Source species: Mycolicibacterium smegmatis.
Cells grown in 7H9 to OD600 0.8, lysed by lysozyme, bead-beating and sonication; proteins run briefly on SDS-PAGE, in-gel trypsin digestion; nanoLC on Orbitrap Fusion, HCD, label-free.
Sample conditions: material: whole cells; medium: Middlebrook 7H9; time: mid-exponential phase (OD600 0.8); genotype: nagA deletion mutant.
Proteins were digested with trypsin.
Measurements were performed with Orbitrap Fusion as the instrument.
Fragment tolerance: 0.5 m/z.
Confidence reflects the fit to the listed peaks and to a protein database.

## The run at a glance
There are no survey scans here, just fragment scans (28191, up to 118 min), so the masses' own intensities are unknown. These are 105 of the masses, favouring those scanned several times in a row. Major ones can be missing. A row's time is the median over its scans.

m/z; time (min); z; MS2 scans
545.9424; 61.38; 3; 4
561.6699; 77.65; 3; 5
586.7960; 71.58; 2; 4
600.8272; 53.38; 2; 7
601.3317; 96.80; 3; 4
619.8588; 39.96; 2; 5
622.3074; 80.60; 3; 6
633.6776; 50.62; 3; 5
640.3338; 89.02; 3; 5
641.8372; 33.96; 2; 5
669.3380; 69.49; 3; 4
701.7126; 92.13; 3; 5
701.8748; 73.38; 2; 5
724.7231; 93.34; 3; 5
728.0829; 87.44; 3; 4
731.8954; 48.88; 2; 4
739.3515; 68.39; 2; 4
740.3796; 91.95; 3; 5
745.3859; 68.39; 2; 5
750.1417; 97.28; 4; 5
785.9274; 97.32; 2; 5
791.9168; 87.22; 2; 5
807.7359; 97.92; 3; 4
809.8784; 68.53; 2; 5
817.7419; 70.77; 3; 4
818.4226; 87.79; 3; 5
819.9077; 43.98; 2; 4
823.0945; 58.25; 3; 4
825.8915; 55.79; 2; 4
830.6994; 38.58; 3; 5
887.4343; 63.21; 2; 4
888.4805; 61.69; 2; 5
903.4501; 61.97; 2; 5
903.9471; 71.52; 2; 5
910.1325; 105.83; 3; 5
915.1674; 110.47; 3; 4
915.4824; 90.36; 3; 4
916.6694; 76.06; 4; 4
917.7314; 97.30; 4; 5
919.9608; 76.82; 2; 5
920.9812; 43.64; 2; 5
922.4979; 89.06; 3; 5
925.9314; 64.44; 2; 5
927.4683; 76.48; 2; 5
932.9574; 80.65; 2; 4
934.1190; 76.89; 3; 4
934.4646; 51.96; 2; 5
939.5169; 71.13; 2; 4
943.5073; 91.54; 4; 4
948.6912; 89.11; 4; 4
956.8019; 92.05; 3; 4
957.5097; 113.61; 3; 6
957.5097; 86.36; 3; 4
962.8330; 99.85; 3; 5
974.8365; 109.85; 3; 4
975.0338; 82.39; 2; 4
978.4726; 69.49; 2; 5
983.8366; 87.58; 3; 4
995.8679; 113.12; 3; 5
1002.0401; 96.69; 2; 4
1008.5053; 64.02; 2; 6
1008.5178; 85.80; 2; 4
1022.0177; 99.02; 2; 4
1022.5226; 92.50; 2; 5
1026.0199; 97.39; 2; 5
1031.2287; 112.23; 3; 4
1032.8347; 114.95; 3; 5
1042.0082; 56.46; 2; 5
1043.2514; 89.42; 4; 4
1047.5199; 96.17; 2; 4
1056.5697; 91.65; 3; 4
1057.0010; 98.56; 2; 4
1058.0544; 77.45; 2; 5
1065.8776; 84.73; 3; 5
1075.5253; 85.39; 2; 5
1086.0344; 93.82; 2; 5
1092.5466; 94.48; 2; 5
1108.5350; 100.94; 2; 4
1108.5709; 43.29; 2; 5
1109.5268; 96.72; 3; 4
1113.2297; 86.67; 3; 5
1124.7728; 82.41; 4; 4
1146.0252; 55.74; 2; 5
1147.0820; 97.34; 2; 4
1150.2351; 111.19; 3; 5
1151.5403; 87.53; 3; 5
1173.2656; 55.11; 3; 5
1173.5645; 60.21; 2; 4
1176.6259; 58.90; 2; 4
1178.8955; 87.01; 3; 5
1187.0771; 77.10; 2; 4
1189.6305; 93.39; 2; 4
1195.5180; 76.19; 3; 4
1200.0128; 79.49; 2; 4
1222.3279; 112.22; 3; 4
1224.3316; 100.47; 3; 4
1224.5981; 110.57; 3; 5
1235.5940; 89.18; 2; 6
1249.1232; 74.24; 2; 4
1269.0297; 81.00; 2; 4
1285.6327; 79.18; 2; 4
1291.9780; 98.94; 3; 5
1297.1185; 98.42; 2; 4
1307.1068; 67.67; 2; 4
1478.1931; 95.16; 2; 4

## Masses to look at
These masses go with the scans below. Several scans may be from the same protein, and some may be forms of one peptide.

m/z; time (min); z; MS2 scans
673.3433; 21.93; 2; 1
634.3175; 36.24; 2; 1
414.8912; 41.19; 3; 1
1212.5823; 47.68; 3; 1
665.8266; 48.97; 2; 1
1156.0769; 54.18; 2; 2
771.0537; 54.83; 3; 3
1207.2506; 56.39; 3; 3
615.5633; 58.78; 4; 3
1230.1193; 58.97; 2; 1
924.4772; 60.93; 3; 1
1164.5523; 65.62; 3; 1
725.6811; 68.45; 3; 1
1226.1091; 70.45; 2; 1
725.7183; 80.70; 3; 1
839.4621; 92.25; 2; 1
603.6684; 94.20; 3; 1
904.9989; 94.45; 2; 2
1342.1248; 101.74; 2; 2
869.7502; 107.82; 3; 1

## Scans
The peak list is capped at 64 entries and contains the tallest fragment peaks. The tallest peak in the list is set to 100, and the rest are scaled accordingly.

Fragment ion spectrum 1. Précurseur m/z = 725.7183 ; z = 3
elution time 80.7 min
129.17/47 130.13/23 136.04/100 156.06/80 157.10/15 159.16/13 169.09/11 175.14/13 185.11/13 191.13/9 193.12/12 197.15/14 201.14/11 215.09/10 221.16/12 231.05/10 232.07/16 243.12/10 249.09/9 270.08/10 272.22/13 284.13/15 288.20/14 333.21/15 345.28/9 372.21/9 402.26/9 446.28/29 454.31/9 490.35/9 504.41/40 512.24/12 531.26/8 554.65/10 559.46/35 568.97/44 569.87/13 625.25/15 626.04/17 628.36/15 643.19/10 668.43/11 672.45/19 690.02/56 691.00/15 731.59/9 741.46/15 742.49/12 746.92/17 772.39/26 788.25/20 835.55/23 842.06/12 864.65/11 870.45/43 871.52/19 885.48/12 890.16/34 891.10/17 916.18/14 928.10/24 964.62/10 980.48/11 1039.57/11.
Annotated peaks: 156.06 [y1]; 284.13 [y2]; 454.31 [y4]; 1039.57 [y9]; 272.22 [b2]; 193.12 [b3^2]; 628.36 [b6]; 741.46 [b7]; 870.45 [b8]; 504.41 [b9^2]; 568.97 [b10^2]; 625.25 [b11^2]; 690.02 [b12^2]; 890.16 [b16^2]; 871.52 [b8 13C]
Peptide candidates: {"DRLTAAIEHELELTEGIKH": "very strong"}
Source protein: FeS assembly protein SufD (MSMEI_3044, I7FLB0)

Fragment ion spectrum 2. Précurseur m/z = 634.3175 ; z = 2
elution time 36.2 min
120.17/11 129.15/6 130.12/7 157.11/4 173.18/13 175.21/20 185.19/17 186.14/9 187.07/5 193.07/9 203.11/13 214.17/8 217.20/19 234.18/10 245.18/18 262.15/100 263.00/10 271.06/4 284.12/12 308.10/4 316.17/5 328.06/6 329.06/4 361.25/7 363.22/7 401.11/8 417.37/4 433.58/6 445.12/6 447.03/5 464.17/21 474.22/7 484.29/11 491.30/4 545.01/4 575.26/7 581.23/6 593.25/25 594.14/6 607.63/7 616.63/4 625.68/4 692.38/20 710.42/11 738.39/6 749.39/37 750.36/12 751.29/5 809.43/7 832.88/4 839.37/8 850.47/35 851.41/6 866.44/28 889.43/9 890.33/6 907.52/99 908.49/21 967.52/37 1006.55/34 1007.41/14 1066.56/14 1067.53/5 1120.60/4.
Annotated peaks: 175.21 [y1]; 363.22 [y3]; 464.17 [y4]; 593.25 [y5]; 692.38 [y6]; 749.39 [y7]; 850.47 [y8]; 907.52 [y9]; 1006.55 [y10]; 1120.60 [y11]; 262.15 [b2]; 361.25 [b3]; 157.11 [y1-H2O]; 575.26 [y5-H2O]; 889.43 [y9-H2O]; 245.18 [b2-NH3]; 401.11 [b4-NH3]; 234.18 [a2]; 491.30 [a5]; 594.14 [y5 13C]; 750.36 [y7 13C]; 851.41 [y8 13C]; 890.33 [y9-H2O 13C]; 908.49 [y9 13C]; 1007.41 [y10 13C]
Peptide candidates: {"FNVGTGVETSTR": "very strong"}
Source protein: UDP-glucose 4-epimerase (MSMEG_6142, A0R5C5)

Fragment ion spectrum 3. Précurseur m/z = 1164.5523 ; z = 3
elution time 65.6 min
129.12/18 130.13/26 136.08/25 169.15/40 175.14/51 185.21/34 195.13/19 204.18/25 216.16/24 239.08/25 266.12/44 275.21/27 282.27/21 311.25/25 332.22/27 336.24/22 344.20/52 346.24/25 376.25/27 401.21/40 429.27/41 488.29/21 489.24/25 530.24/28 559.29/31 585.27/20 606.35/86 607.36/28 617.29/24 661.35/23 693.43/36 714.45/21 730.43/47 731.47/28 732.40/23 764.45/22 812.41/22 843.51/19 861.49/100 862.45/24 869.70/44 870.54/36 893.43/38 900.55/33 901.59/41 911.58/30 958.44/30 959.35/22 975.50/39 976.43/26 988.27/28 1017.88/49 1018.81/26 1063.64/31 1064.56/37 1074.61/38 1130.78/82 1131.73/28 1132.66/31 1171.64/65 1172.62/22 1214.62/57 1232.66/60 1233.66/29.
Annotated peaks: 204.18 [y2]; 275.21 [y3]; 346.24 [y4]; 606.35 [y6]; 693.43 [y7]; 764.45 [y8]; 861.49 [y9]; 975.50 [y10]; 488.29 [y10^2]; 1171.64 [y12]; 1130.78 [y22^2]; 336.24 [b3]; 812.41 [b9]; 911.58 [b10]; 1232.66 [b13]; 129.12 [y1-H2O]; 130.13 [y1-NH3]; 843.51 [y9-H2O]; 1214.62 [b13-H2O]; 1074.61 [y11 or b11]; 136.08 [imm(Y)]; 607.36 [y6 13C]; 862.45 [y9 13C]; 976.43 [y10 13C]; 1172.62 [y12 13C]; 1233.66 [b13 13C]
Peptide candidates: {"VVHTSSGGSVYGTPPAYPTSEDMPVNPASPYAAGK": "strong"}
Source protein: UDP-glucose 4-epimerase (MSMEG_6142, A0R5C5)

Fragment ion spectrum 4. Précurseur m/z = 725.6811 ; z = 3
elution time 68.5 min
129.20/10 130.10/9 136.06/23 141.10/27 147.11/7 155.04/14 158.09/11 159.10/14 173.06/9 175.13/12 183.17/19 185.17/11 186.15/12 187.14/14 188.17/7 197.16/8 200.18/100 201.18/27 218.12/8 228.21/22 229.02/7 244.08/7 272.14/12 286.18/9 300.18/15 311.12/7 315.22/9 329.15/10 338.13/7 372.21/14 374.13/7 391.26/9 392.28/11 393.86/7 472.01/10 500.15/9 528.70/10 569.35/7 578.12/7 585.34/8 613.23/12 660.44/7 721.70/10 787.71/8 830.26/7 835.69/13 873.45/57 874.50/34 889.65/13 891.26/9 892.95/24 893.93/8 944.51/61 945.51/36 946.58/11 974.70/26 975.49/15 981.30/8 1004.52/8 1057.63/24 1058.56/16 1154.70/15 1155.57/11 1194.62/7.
Annotated peaks: 175.13 [y1]; 272.14 [y2]; 329.15 [y3]; 873.45 [y8]; 944.51 [y9]; 1057.63 [y10]; 1194.62 [y11]; 721.70 [y13^2]; 835.69 [y15^2]; 892.95 [y16^2]; 974.70 [y17^2]; 228.21 [b2]; 391.26 [b3]; 981.30 [b8]; 158.09 [y1-NH3]; 311.12 [y3-H2O]; 374.13 [b3-NH3]; 200.18 [a2]; 136.06 [imm(Y)]; 874.50 [y8 13C]; 945.51 [y9 13C]; 1058.56 [y10 13C]
Peptide candidates: {"NLYDLDC(+57.02)SHIAPANVYGPR": "very strong"}
Source protein: UDP-glucose 4-epimerase (MSMEG_6142, A0R5C5)

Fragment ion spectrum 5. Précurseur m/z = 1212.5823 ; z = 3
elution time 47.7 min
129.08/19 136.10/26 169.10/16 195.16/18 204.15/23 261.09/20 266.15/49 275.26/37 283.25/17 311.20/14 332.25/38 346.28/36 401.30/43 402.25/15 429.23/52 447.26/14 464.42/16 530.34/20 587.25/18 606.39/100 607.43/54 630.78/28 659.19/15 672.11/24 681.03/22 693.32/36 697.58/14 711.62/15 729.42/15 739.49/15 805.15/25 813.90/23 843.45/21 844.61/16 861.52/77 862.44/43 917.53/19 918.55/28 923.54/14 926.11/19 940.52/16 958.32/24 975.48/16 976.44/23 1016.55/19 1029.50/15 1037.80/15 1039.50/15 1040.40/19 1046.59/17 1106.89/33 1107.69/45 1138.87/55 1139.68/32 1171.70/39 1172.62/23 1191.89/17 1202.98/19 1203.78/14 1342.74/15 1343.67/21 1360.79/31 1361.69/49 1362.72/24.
Compared with scan 3, this peptide measures about 144.09 Da heavier. Shared peaks include that scan's y2, y3, y4, y6, y7, y9, y10 and y12.
Annotated peaks: 204.15 [y2]; 275.26 [y3]; 346.28 [y4]; 606.39 [y6]; 693.32 [y7]; 861.52 [y9]; 975.48 [y10]; 1171.70 [y12]; 1138.87 [y22^2]; 464.42 [b4]; 283.25 [b5^2]; 739.49 [b7]; 940.52 [b10]; 1039.50 [b11]; 1360.79 [b14]; 681.03 [b14^2]; 1037.80 [b21^2]; 926.11 [b27^3]; 958.32 [b28^3]; 843.45 [y9-H2O]; 447.26 [b4-NH3]; 923.54 [b10-NH3]; 1342.74 [b14-H2O]; 1343.67 [b14-NH3]; 136.10 [imm(Y)]; 862.44 [y9 13C]; 1172.62 [y12 13C]
Peptide candidates: {"KVVHTSSGGSVYGTPPAYPTSEDM(+15.99)PVNPASPYAAGK": "very strong"}
Source protein: UDP-glucose 4-epimerase (MSMEG_6142, A0R5C5)

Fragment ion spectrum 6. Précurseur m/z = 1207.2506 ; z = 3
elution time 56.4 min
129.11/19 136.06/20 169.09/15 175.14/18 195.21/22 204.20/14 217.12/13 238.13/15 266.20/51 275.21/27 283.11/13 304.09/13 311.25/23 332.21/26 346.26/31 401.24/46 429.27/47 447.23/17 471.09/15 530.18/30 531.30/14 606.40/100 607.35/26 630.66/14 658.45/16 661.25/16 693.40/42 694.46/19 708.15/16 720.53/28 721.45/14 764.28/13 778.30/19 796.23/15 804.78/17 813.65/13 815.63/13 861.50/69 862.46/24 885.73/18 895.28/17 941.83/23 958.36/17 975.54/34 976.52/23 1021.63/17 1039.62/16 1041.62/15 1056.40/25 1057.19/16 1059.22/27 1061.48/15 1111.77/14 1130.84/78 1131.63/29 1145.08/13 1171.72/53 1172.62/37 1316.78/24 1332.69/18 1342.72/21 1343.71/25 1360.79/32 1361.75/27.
Compared with scan 5, this peptide measures about 16.00 Da lighter. The peaks in common include that scan's y2, y3, y4, y6, y7, y9, y10 and y12. Shifted by that mass, divided by the ion's charge: scan 5's y22^2 to 1130.84.
Annotated peaks: 204.20 [y2]; 275.21 [y3]; 346.26 [y4]; 606.40 [y6]; 693.40 [y7]; 861.50 [y9]; 975.54 [y10]; 1171.72 [y12]; 1130.84 [y22^2]; 1039.62 [b11]; 630.66 [b13^2]; 1360.79 [b14]; 813.65 [b17^2]; 895.28 [b18^2]; 129.11 [y1-H2O]; 447.23 [b4-NH3]; 1021.63 [b11-H2O]; 1342.72 [b14-H2O]; 1343.71 [b14-NH3]; 136.06 [imm(Y)]; 607.35 [y6 13C]; 694.46 [y7 13C]; 862.46 [y9 13C]; 976.52 [y10 13C]; 1172.62 [y12 13C]; 1361.75 [b14 13C]
Peptide candidates: {"KVVHTSSGGSVYGTPPAYPTSEDMPVNPASPYAAGK": "very strong"}
Source protein: UDP-glucose 4-epimerase (MSMEG_6142, A0R5C5)

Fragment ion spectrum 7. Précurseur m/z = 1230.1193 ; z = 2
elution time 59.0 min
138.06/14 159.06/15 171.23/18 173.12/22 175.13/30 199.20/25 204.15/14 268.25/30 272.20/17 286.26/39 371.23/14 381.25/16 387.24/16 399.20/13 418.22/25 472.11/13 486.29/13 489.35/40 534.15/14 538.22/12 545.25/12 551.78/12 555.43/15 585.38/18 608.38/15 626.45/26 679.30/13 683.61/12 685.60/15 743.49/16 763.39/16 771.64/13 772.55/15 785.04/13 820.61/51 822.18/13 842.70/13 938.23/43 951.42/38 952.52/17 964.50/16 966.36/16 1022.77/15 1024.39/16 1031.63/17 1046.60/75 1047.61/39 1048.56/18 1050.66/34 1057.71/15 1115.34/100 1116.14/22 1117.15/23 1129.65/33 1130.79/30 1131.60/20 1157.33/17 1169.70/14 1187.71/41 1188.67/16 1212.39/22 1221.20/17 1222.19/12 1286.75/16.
Annotated peaks: 204.15 [y2]; 418.22 [y4]; 489.35 [y5]; 626.45 [y6]; 763.39 [y7]; 951.42 [y9]; 1050.66 [y10]; 1187.71 [y11]; 1286.75 [y12]; 938.23 [y17^2]; 199.20 [b2]; 286.26 [b3]; 399.20 [b4]; 585.38 [b6]; 608.38 [y6-H2O]; 1169.70 [y11-H2O]; 268.25 [b3-H2O]; 381.25 [b4-H2O]; 171.23 [a2]; 371.23 [a4]; 743.49 [a7]; 1221.20 [precursor-H2O^2]; 159.06 [imm(W)]; 952.52 [y9 13C]; 1188.67 [y11 13C]
Peptide candidates: {"VVSIADWADDTVHVSTHHATLGK": "very strong"}
Source protein: FeS assembly protein SufD (MSMEI_3044, I7FLB0)

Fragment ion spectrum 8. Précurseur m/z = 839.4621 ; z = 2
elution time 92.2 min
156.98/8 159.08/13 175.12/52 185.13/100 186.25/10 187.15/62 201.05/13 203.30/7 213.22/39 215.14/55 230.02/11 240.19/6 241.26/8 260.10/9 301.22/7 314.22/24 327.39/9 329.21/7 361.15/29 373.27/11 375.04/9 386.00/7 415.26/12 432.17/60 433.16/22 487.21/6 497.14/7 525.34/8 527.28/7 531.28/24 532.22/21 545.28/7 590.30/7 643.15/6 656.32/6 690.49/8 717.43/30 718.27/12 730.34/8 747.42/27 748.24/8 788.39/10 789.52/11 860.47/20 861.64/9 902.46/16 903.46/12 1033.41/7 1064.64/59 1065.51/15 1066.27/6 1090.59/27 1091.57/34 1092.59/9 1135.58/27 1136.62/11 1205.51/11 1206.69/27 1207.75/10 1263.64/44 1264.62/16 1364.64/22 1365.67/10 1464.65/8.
Annotated peaks: 175.12 [y1]; 690.49 [y6]; 747.42 [y7]; 860.47 [y8]; 1064.64 [y10]; 1135.58 [y11]; 1206.69 [y12]; 1263.64 [y13]; 1364.64 [y14]; 215.14 [b2]; 314.22 [b3]; 415.26 [b4]; 156.98 [y1-H2O]; 730.34 [y7-NH3]; 525.34 [b6-H2O]; 187.15 [a2]; 748.24 [y7 13C]; 861.64 [y8 13C]; 1065.51 [y10 13C]; 1136.62 [y11 13C]; 1207.75 [y12 13C]; 1264.62 [y13 13C]; 1365.67 [y14 13C]
Peptide candidates: {"TLVTGAAGFIGSTLVDR": "very strong"}
Source protein: UDP-glucose 4-epimerase (MSMEG_6142, A0R5C5)

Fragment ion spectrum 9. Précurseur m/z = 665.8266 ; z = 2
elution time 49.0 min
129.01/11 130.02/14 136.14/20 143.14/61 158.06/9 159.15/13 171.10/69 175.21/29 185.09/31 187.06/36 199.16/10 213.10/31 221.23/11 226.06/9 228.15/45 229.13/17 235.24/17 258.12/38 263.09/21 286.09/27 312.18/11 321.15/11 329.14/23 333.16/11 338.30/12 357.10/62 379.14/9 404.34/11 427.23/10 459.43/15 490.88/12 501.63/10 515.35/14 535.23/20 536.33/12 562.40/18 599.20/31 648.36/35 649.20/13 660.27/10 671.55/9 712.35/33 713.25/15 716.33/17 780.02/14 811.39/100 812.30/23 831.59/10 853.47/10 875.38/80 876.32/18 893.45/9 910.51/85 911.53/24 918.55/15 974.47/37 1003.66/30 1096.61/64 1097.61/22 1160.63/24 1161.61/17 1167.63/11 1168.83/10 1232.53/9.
Annotated peaks: 175.21 [y1]; 338.30 [y2]; 599.20 [y4]; 712.35 [y5]; 875.38 [y6]; 974.47 [y7]; 1160.63 [y9]; 171.10 [b2]; 228.15 [b3]; 357.10 [b4]; 158.06 [y1-NH3]; 321.15 [y2-NH3]; 143.14 [a2]; 329.14 [a4]; 136.14 [imm(Y)]; 713.25 [y5 13C]; 876.32 [y6 13C]; 1161.61 [y9 13C]
Peptide candidates: {"VAGEVYLNM(+15.99)YR": "very strong"}
Source protein: UDP-glucose 4-epimerase (MSMEG_6142, A0R5C5)

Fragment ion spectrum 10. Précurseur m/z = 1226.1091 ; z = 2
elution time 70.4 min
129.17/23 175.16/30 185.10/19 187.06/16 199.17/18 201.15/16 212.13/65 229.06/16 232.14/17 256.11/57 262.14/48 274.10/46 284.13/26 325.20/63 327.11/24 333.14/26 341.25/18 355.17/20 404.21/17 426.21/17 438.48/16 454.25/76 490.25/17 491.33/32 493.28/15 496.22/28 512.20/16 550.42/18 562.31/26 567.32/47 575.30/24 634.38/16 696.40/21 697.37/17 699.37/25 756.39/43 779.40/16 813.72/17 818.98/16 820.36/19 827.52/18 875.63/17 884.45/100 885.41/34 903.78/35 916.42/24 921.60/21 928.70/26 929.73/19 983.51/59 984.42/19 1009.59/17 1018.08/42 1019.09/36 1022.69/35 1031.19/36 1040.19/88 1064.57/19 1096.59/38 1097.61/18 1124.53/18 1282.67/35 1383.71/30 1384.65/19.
Annotated peaks: 175.16 [y1]; 232.14 [y2]; 333.14 [y3]; 404.21 [y4]; 491.33 [y5]; 562.31 [y6]; 699.37 [y7]; 756.39 [y8]; 827.52 [y9]; 884.45 [y10]; 983.51 [y11]; 1096.59 [y12]; 1282.67 [y14]; 1383.71 [y15]; 813.72 [y17^2]; 1040.19 [y21^2]; 187.06 [b2]; 274.10 [b3]; 697.37 [b7]; 256.11 [b3-H2O]; 355.17 [b4-H2O]; 567.32 [b6-NH3]; 921.60 [b9-H2O]; 885.41 [y10 13C]; 984.42 [y11 13C]; 1097.61 [y12 13C]; 1384.65 [y15 13C]
Peptide candidates: {"ADSVPNLEIETGEIVGAGHASATGR": "very strong"}
Source protein: FeS assembly protein SufD (MSMEI_3044, I7FLB0)

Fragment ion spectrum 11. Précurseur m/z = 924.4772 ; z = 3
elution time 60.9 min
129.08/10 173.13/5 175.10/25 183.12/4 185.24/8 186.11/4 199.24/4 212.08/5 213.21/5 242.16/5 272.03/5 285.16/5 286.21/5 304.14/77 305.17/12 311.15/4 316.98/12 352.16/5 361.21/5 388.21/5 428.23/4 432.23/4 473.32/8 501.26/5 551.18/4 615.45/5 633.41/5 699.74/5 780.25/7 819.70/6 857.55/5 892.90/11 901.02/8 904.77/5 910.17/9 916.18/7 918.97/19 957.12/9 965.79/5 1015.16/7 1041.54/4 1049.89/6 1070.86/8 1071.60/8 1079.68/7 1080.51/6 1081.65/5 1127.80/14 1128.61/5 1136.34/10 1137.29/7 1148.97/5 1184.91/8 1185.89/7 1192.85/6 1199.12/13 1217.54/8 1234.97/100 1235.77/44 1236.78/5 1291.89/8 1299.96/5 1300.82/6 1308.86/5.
Annotated peaks: 175.10 [y1]; 304.14 [y2]; 857.55 [y15^2]; 1015.16 [y18^2]; 1079.68 [y19^2]; 1136.34 [y20^2]; 1192.85 [y21^2]; 901.02 [y25^3]; 173.13 [b2]; 388.21 [b5]; 501.26 [b6]; 1234.97 [b24^2]; 286.21 [y2-H2O]; 212.08 [b3-H2O]; 473.32 [a6]; 316.98 [b4 or y5^2]; 1070.86 [b21^2 or y19-H2O^2]
Peptide candidates: {"ATGSALIEVSERPGVTIETVERGDER": "strong"}
Source protein: FeS assembly protein SufD (MSMEI_3044, I7FLB0)

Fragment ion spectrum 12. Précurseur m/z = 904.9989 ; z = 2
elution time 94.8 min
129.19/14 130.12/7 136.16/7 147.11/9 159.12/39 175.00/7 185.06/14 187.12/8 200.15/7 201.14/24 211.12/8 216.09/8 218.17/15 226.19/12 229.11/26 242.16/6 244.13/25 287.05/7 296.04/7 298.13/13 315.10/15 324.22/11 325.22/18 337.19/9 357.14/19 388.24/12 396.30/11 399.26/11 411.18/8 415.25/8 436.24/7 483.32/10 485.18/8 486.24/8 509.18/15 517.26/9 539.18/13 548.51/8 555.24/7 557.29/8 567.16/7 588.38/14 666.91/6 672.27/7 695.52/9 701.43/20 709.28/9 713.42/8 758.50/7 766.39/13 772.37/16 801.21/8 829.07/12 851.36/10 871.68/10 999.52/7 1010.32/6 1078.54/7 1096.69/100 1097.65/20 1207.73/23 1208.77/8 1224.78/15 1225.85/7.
Annotated peaks: 147.11 [y1]; 218.17 [y2]; 388.24 [y4]; 517.26 [y5]; 588.38 [y6]; 701.43 [y7]; 772.37 [y8]; 871.68 [y9]; 436.24 [y9^2]; 999.52 [y10]; 1096.69 [y11]; 1224.78 [y12]; 229.11 [b2]; 399.26 [b4]; 713.42 [b6]; 129.19 [y1-H2O]; 200.15 [y2-H2O]; 1078.54 [y11-H2O]; 1207.73 [y12-NH3]; 211.12 [b2-H2O]; 324.22 [b3-H2O]; 325.22 [b3-NH3]; 567.16 [b5-H2O]; 557.29 [a5]; 201.14 [a2 or y2-NH3]; 159.12 [imm(W)]; 1097.65 [y11 13C]; 1208.77 [y12-NH3 13C]; 1225.85 [y12 13C]
Peptide candidates: {"EVLGWQPQVALAEGIAK": "very strong"}
Source protein: UDP-glucose 4-epimerase (MSMEG_6142, A0R5C5)

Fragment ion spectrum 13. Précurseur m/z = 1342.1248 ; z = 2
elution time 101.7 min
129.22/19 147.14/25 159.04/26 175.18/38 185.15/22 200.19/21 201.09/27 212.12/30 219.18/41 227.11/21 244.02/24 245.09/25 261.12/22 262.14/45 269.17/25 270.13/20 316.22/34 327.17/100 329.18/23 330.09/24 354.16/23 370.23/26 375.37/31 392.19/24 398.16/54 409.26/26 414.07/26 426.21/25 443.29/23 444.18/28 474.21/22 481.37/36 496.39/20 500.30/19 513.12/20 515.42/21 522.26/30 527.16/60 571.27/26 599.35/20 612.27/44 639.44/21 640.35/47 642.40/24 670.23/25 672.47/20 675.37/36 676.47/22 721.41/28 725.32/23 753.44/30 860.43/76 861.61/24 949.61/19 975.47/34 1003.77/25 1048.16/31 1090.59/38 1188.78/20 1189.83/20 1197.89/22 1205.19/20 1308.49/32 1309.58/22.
Annotated peaks: 175.18 [y1]; 675.37 [y5]; 860.43 [y7]; 975.47 [y8]; 1090.59 [y9]; 1308.49 [y11]; 1197.89 [y22^2]; 219.18 [b2]; 444.18 [b5]; 245.09 [y2-NH3]; 1188.78 [y22-H2O^2]; 201.09 [b2-H2O]; 370.23 [b4-NH3]; 426.21 [b5-H2O]; 262.14 [y2 or a3]; 861.61 [y7 13C]; 1309.58 [y11 13C]
Peptide candidates: {"FAAPGGDAELLGLYFADDGQHFESR": "strong"}
Source protein: FeS assembly protein SufD (MSMEI_3044, I7FLB0)

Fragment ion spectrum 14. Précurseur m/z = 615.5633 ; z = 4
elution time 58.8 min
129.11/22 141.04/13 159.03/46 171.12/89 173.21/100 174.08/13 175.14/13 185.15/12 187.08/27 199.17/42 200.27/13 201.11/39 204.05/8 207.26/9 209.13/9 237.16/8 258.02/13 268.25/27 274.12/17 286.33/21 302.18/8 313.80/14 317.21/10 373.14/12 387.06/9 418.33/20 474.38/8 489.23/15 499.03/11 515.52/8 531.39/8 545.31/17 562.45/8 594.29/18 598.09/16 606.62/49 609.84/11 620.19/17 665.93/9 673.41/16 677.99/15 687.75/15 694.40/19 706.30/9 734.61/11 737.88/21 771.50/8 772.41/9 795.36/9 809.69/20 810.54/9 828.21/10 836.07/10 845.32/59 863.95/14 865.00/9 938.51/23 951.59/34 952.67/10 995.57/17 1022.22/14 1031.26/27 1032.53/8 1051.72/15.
The same neutral mass as scan 7, at another charge and at about the same time. Shared peaks include scan 7's b2, b3, y2, y4, y5 and y9.
Annotated peaks: 204.05 [y2]; 317.21 [y3]; 418.33 [y4]; 489.23 [y5]; 313.80 [y6^2]; 951.59 [y9]; 594.29 [y11^2]; 694.40 [y13^2]; 809.69 [y15^2]; 845.32 [y16^2]; 995.57 [y18^2]; 1031.26 [y19^2]; 199.17 [b2]; 286.33 [b3]; 771.50 [b7]; 129.11 [y1-H2O]; 1032.53 [y10-H2O]; 268.25 [b3-H2O]; 171.12 [a2]; 159.03 [imm(W)]; 952.67 [y9 13C]
Peptide candidates: {"VVSIADWADDTVHVSTHHATLGK": "very strong"}
Source protein: FeS assembly protein SufD (MSMEI_3044, I7FLB0)

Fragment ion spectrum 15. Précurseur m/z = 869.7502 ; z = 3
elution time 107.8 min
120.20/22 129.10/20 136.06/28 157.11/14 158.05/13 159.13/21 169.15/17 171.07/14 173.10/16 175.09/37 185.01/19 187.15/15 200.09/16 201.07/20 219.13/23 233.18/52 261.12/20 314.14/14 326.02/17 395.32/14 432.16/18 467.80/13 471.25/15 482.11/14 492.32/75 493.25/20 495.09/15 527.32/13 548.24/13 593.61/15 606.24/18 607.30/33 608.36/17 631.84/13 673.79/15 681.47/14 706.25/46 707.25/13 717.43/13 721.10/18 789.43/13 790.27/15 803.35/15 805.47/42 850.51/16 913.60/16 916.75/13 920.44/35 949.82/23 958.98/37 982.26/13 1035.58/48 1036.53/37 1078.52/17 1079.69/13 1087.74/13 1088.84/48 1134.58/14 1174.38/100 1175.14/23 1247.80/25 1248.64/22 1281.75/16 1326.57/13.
Annotated peaks: 175.09 [y1]; 492.32 [y4]; 607.30 [y5]; 706.25 [y6]; 805.47 [y7]; 920.44 [y8]; 1035.58 [y9]; 1134.58 [y10]; 1281.75 [y11]; 958.98 [y16^2]; 1174.38 [y21^2]; 1247.80 [y22^2]; 261.12 [b2]; 1326.57 [b12]; 157.11 [y1-H2O]; 233.18 [a2]; 120.20 [imm(F)]; 136.06 [imm(Y)]; 493.25 [y4 13C]; 608.36 [y5 13C]; 707.25 [y6 13C]; 1036.53 [y9 13C]
Peptide candidates: {"IFGDGSDTRDYVFVDDVVDAFVR": "very strong"}
Source protein: UDP-glucose 4-epimerase (MSMEG_6142, A0R5C5)

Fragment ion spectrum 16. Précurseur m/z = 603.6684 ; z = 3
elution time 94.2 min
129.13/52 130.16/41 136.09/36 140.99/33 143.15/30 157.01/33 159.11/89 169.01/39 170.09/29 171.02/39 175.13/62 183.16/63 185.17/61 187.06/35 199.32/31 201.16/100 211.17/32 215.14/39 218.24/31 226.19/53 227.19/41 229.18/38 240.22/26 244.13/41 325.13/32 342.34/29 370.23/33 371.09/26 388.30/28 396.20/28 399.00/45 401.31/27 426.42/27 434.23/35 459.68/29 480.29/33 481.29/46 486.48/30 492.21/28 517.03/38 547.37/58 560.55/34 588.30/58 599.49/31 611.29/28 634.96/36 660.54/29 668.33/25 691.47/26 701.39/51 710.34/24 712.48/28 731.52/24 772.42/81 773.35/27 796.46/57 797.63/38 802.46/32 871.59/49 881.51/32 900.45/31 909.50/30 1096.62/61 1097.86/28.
The same neutral mass as scan 12, in a different charge state. The peaks in common include scan 12's y2, y4, y5, y6, y7, y8, y9 and y11.
Annotated peaks: 218.24 [y2]; 388.30 [y4]; 517.03 [y5]; 588.30 [y6]; 701.39 [y7]; 772.42 [y8]; 871.59 [y9]; 1096.62 [y11]; 229.18 [b2]; 342.34 [b3]; 399.00 [b4]; 611.29 [b11^2]; 796.46 [b15^2]; 129.13 [y1-H2O]; 370.23 [y4-H2O]; 201.16 [a2]; 159.11 [imm(W)]; 773.35 [y8 13C]
Peptide candidates: {"EVLGWQPQVALAEGIAK": "very strong"}
Source protein: UDP-glucose 4-epimerase (MSMEG_6142, A0R5C5)

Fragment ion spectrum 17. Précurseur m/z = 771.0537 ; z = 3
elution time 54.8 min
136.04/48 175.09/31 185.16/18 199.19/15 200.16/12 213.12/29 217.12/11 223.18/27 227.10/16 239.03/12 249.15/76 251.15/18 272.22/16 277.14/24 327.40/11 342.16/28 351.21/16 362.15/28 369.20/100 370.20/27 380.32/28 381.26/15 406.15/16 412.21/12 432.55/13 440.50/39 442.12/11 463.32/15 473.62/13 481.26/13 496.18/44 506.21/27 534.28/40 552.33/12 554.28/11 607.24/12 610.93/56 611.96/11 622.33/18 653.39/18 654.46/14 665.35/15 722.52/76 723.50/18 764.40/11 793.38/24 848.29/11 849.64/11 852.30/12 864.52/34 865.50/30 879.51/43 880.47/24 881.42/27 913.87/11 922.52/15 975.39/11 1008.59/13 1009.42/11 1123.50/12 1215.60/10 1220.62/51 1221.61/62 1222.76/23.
Annotated peaks: 175.09 [y1]; 272.22 [y2]; 369.20 [y3]; 185.16 [y3^2]; 506.21 [y4]; 653.39 [y5]; 327.40 [y5^2]; 879.51 [y7]; 440.50 [y7^2]; 1008.59 [y8]; 1123.50 [y9]; 1220.62 [y10]; 380.32 [b3]; 481.26 [b4]; 552.33 [b5]; 665.35 [b6]; 793.38 [b8]; 864.52 [b9]; 351.21 [y3-H2O]; 764.40 [y6-H2O]; 362.15 [b3-H2O]; 463.32 [b4-H2O]; 534.28 [b5-H2O]; 610.93 [y10^2 or y18^3]; 370.20 [y3 13C]
Peptide candidates: {"ELHTAIAGAVGAPDEPEFHPPR": "very strong"}
Source protein: UDP-glucose 4-epimerase (MSMEG_6142, A0R5C5)

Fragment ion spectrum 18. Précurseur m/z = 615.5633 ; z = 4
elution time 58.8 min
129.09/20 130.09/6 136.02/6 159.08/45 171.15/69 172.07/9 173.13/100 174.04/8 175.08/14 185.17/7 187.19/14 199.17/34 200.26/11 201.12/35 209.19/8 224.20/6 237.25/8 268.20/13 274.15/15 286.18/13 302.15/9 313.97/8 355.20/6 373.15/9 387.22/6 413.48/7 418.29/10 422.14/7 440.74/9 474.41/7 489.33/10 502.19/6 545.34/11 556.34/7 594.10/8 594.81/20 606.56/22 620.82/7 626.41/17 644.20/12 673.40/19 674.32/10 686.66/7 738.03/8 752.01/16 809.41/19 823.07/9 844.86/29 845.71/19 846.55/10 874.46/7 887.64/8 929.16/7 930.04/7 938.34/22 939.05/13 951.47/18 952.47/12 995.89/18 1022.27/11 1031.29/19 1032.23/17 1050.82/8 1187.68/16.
Same precursor as scan 14 and at about the same time. Recurring here: scan 14's y4, y5, y6^2, y9, y15^2, y16^2, y18^2 and y19^2.
Annotated peaks: 418.29 [y4]; 489.33 [y5]; 626.41 [y6]; 313.97 [y6^2]; 951.47 [y9]; 1187.68 [y11]; 594.81 [y11^2]; 644.20 [y12^2]; 752.01 [y14^2]; 809.41 [y15^2]; 844.86 [y16^2]; 938.34 [y17^2]; 995.89 [y18^2]; 1031.29 [y19^2]; 199.17 [b2]; 286.18 [b3]; 129.09 [y1-H2O]; 187.19 [y2-NH3]; 929.16 [y17-H2O^2]; 268.20 [b3-H2O]; 171.15 [a2]; 159.08 [imm(W)]; 952.47 [y9 13C]
Peptide candidates: {"VVSIADWADDTVHVSTHHATLGK": "very strong"}
Source protein: FeS assembly protein SufD (MSMEI_3044, I7FLB0)

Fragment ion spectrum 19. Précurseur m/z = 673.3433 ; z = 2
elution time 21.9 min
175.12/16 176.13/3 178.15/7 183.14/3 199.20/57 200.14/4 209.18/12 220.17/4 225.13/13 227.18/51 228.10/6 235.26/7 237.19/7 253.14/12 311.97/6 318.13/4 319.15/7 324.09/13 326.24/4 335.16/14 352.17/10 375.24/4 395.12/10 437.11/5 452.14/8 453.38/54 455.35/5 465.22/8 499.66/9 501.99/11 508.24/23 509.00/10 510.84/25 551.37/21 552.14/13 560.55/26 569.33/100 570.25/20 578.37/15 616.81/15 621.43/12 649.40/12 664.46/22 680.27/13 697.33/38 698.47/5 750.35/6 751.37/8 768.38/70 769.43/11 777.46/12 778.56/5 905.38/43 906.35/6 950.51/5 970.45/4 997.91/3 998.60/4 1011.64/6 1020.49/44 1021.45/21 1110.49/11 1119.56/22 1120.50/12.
Annotated peaks: 175.12 [y1]; 335.16 [y2]; 569.33 [y4]; 697.33 [y5]; 768.38 [y6]; 905.38 [y7]; 453.38 [y7^2]; 1020.49 [y8]; 510.84 [y8^2]; 1119.56 [y9]; 560.55 [y9^2]; 616.81 [y10^2]; 227.18 [b2]; 326.24 [b3]; 578.37 [b5]; 649.40 [b6]; 777.46 [b7]; 1011.64 [b9]; 318.13 [y2-NH3]; 680.27 [y5-NH3]; 750.35 [y6-H2O]; 751.37 [y6-NH3]; 209.18 [b2-H2O]; 199.20 [a2]; 621.43 [a6]; 551.37 [y9-H2O^2 or y4-H2O]; 664.46 [precursor-H2O^2]; 570.25 [y4 13C]; 698.47 [y5 13C]; 769.43 [y6 13C]; 778.56 [b7 13C]; 906.35 [y7 13C]; 1021.45 [y8 13C]; 1120.50 [y9 13C]
Peptide candidates: {"LLVDHAQPHC(+57.02)R": "very strong"}
Source protein: FeS assembly protein SufD (MSMEI_3044, I7FLB0)

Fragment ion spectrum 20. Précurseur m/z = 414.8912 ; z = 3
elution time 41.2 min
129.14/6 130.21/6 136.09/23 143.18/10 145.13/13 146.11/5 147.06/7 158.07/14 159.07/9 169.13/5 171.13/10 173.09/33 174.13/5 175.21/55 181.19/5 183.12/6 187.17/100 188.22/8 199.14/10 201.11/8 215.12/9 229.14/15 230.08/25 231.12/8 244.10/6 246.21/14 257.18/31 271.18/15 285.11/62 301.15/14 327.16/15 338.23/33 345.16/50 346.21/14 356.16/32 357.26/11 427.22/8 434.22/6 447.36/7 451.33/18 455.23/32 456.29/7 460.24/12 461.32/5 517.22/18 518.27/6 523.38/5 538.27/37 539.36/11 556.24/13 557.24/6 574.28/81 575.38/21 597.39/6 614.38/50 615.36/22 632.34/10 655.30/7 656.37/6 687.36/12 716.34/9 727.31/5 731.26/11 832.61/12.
Annotated peaks: 175.21 [y1]; 246.21 [y2]; 345.16 [y3]; 173.09 [y3^2]; 460.24 [y4]; 517.22 [y5]; 574.28 [y6]; 687.36 [y7]; 285.11 [b2]; 143.18 [b2^2]; 356.16 [b3]; 455.23 [b4]; 556.24 [b5]; 158.07 [y1-NH3]; 229.14 [y2-NH3]; 327.16 [y3-H2O]; 538.27 [b5-H2O]; 257.18 [a2]; 427.22 [a4]; 357.26 [b3 13C]; 456.29 [b4 13C]; 518.27 [y5 13C]; 539.36 [b5-H2O 13C]; 575.38 [y6 13C]
Peptide candidates: {"HFAVTLGGDVAR": "very strong"}
Source protein: FeS assembly protein SufD (MSMEI_3044, I7FLB0)

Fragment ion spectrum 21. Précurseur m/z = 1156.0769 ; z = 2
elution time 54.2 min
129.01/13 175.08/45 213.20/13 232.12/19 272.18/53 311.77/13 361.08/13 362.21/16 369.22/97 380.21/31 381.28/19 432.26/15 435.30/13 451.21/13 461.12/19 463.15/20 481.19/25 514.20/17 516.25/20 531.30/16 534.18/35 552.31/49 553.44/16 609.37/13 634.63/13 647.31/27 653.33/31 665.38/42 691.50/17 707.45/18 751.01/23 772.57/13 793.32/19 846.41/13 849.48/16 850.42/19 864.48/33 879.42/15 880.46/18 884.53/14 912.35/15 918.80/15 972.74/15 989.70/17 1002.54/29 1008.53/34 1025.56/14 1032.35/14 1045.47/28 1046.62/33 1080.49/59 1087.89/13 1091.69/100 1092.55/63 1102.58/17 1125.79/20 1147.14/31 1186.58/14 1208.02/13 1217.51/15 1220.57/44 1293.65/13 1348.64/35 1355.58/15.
Same neutral mass as scan 17, at another charge. The peaks in common include scan 17's b9, y1, y2, y3, y5, y7, y8 and y10.
Annotated peaks: 175.08 [y1]; 272.18 [y2]; 369.22 [y3]; 653.33 [y5]; 879.42 [y7]; 1008.53 [y8]; 1220.57 [y10]; 1348.64 [y12]; 880.46 [y17^2]; 380.21 [b3]; 481.19 [b4]; 552.31 [b5]; 665.38 [b6]; 793.32 [b8]; 864.48 [b9]; 751.01 [y14-H2O^2]; 362.21 [b3-H2O]; 463.15 [b4-H2O]; 647.31 [b6-H2O]; 846.41 [b9-H2O]; 1002.54 [b11-H2O]; 1091.69 [b12 or y21^2]; 1147.14 [precursor-H2O^2]; 553.44 [b5 13C]
Peptide candidates: {"ELHTAIAGAVGAPDEPEFHPPR": "very strong"}
Source protein: UDP-glucose 4-epimerase (MSMEG_6142, A0R5C5)

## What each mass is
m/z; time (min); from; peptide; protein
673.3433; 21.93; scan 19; LLVDHAQPHC(+57.02)R; FeS assembly protein SufD (I7FLB0)
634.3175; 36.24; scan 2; FNVGTGVETSTR; MSMEG_6142
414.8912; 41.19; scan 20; HFAVTLGGDVAR; FeS assembly protein SufD (I7FLB0)
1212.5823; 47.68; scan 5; KVVHTSSGGSVYGTPPAYPTSEDM(+15.99)PVNPASPYAAGK; MSMEG_6142
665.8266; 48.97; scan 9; VAGEVYLNM(+15.99)YR; MSMEG_6142
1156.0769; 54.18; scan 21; ELHTAIAGAVGAPDEPEFHPPR; MSMEG_6142
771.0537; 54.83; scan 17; ELHTAIAGAVGAPDEPEFHPPR; MSMEG_6142
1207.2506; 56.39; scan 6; KVVHTSSGGSVYGTPPAYPTSEDMPVNPASPYAAGK; MSMEG_6142
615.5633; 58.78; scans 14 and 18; VVSIADWADDTVHVSTHHATLGK; FeS assembly protein SufD (I7FLB0)
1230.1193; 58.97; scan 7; VVSIADWADDTVHVSTHHATLGK; FeS assembly protein SufD (I7FLB0)
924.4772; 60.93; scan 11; ATGSALIEVSERPGVTIETVERGDER; FeS assembly protein SufD (I7FLB0)
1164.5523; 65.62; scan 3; VVHTSSGGSVYGTPPAYPTSEDMPVNPASPYAAGK; MSMEG_6142
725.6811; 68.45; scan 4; NLYDLDC(+57.02)SHIAPANVYGPR; MSMEG_6142
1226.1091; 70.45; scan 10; ADSVPNLEIETGEIVGAGHASATGR; FeS assembly protein SufD (I7FLB0)
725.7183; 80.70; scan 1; DRLTAAIEHELELTEGIKH; FeS assembly protein SufD (I7FLB0)
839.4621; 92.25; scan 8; TLVTGAAGFIGSTLVDR; MSMEG_6142
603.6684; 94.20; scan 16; EVLGWQPQVALAEGIAK; MSMEG_6142
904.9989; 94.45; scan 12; EVLGWQPQVALAEGIAK; MSMEG_6142
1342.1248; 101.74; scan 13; FAAPGGDAELLGLYFADDGQHFESR; FeS assembly protein SufD (I7FLB0)
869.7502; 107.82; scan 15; IFGDGSDTRDYVFVDDVVDAFVR; MSMEG_6142

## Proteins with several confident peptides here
- Scans 1, 7, 10, 11, 13, 14, 18, 19 and 20: 7 peptides of FeS assembly protein SufD (MSMEI_3044, I7FLB0). These scans cover residues 67-92, 184-206, 212-223, 230-265, 319-343 and 385-403 of its 403 residues.
- Scans 2, 3, 4, 5, 6, 8, 9, 12, 15, 16, 17 and 21: 9 peptides of UDP-glucose 4-epimerase (MSMEG_6142, A0R5C5). These scans cover residues 3-19, 115-180, 205-227, 238-271 and 287-303 of its 313 residues.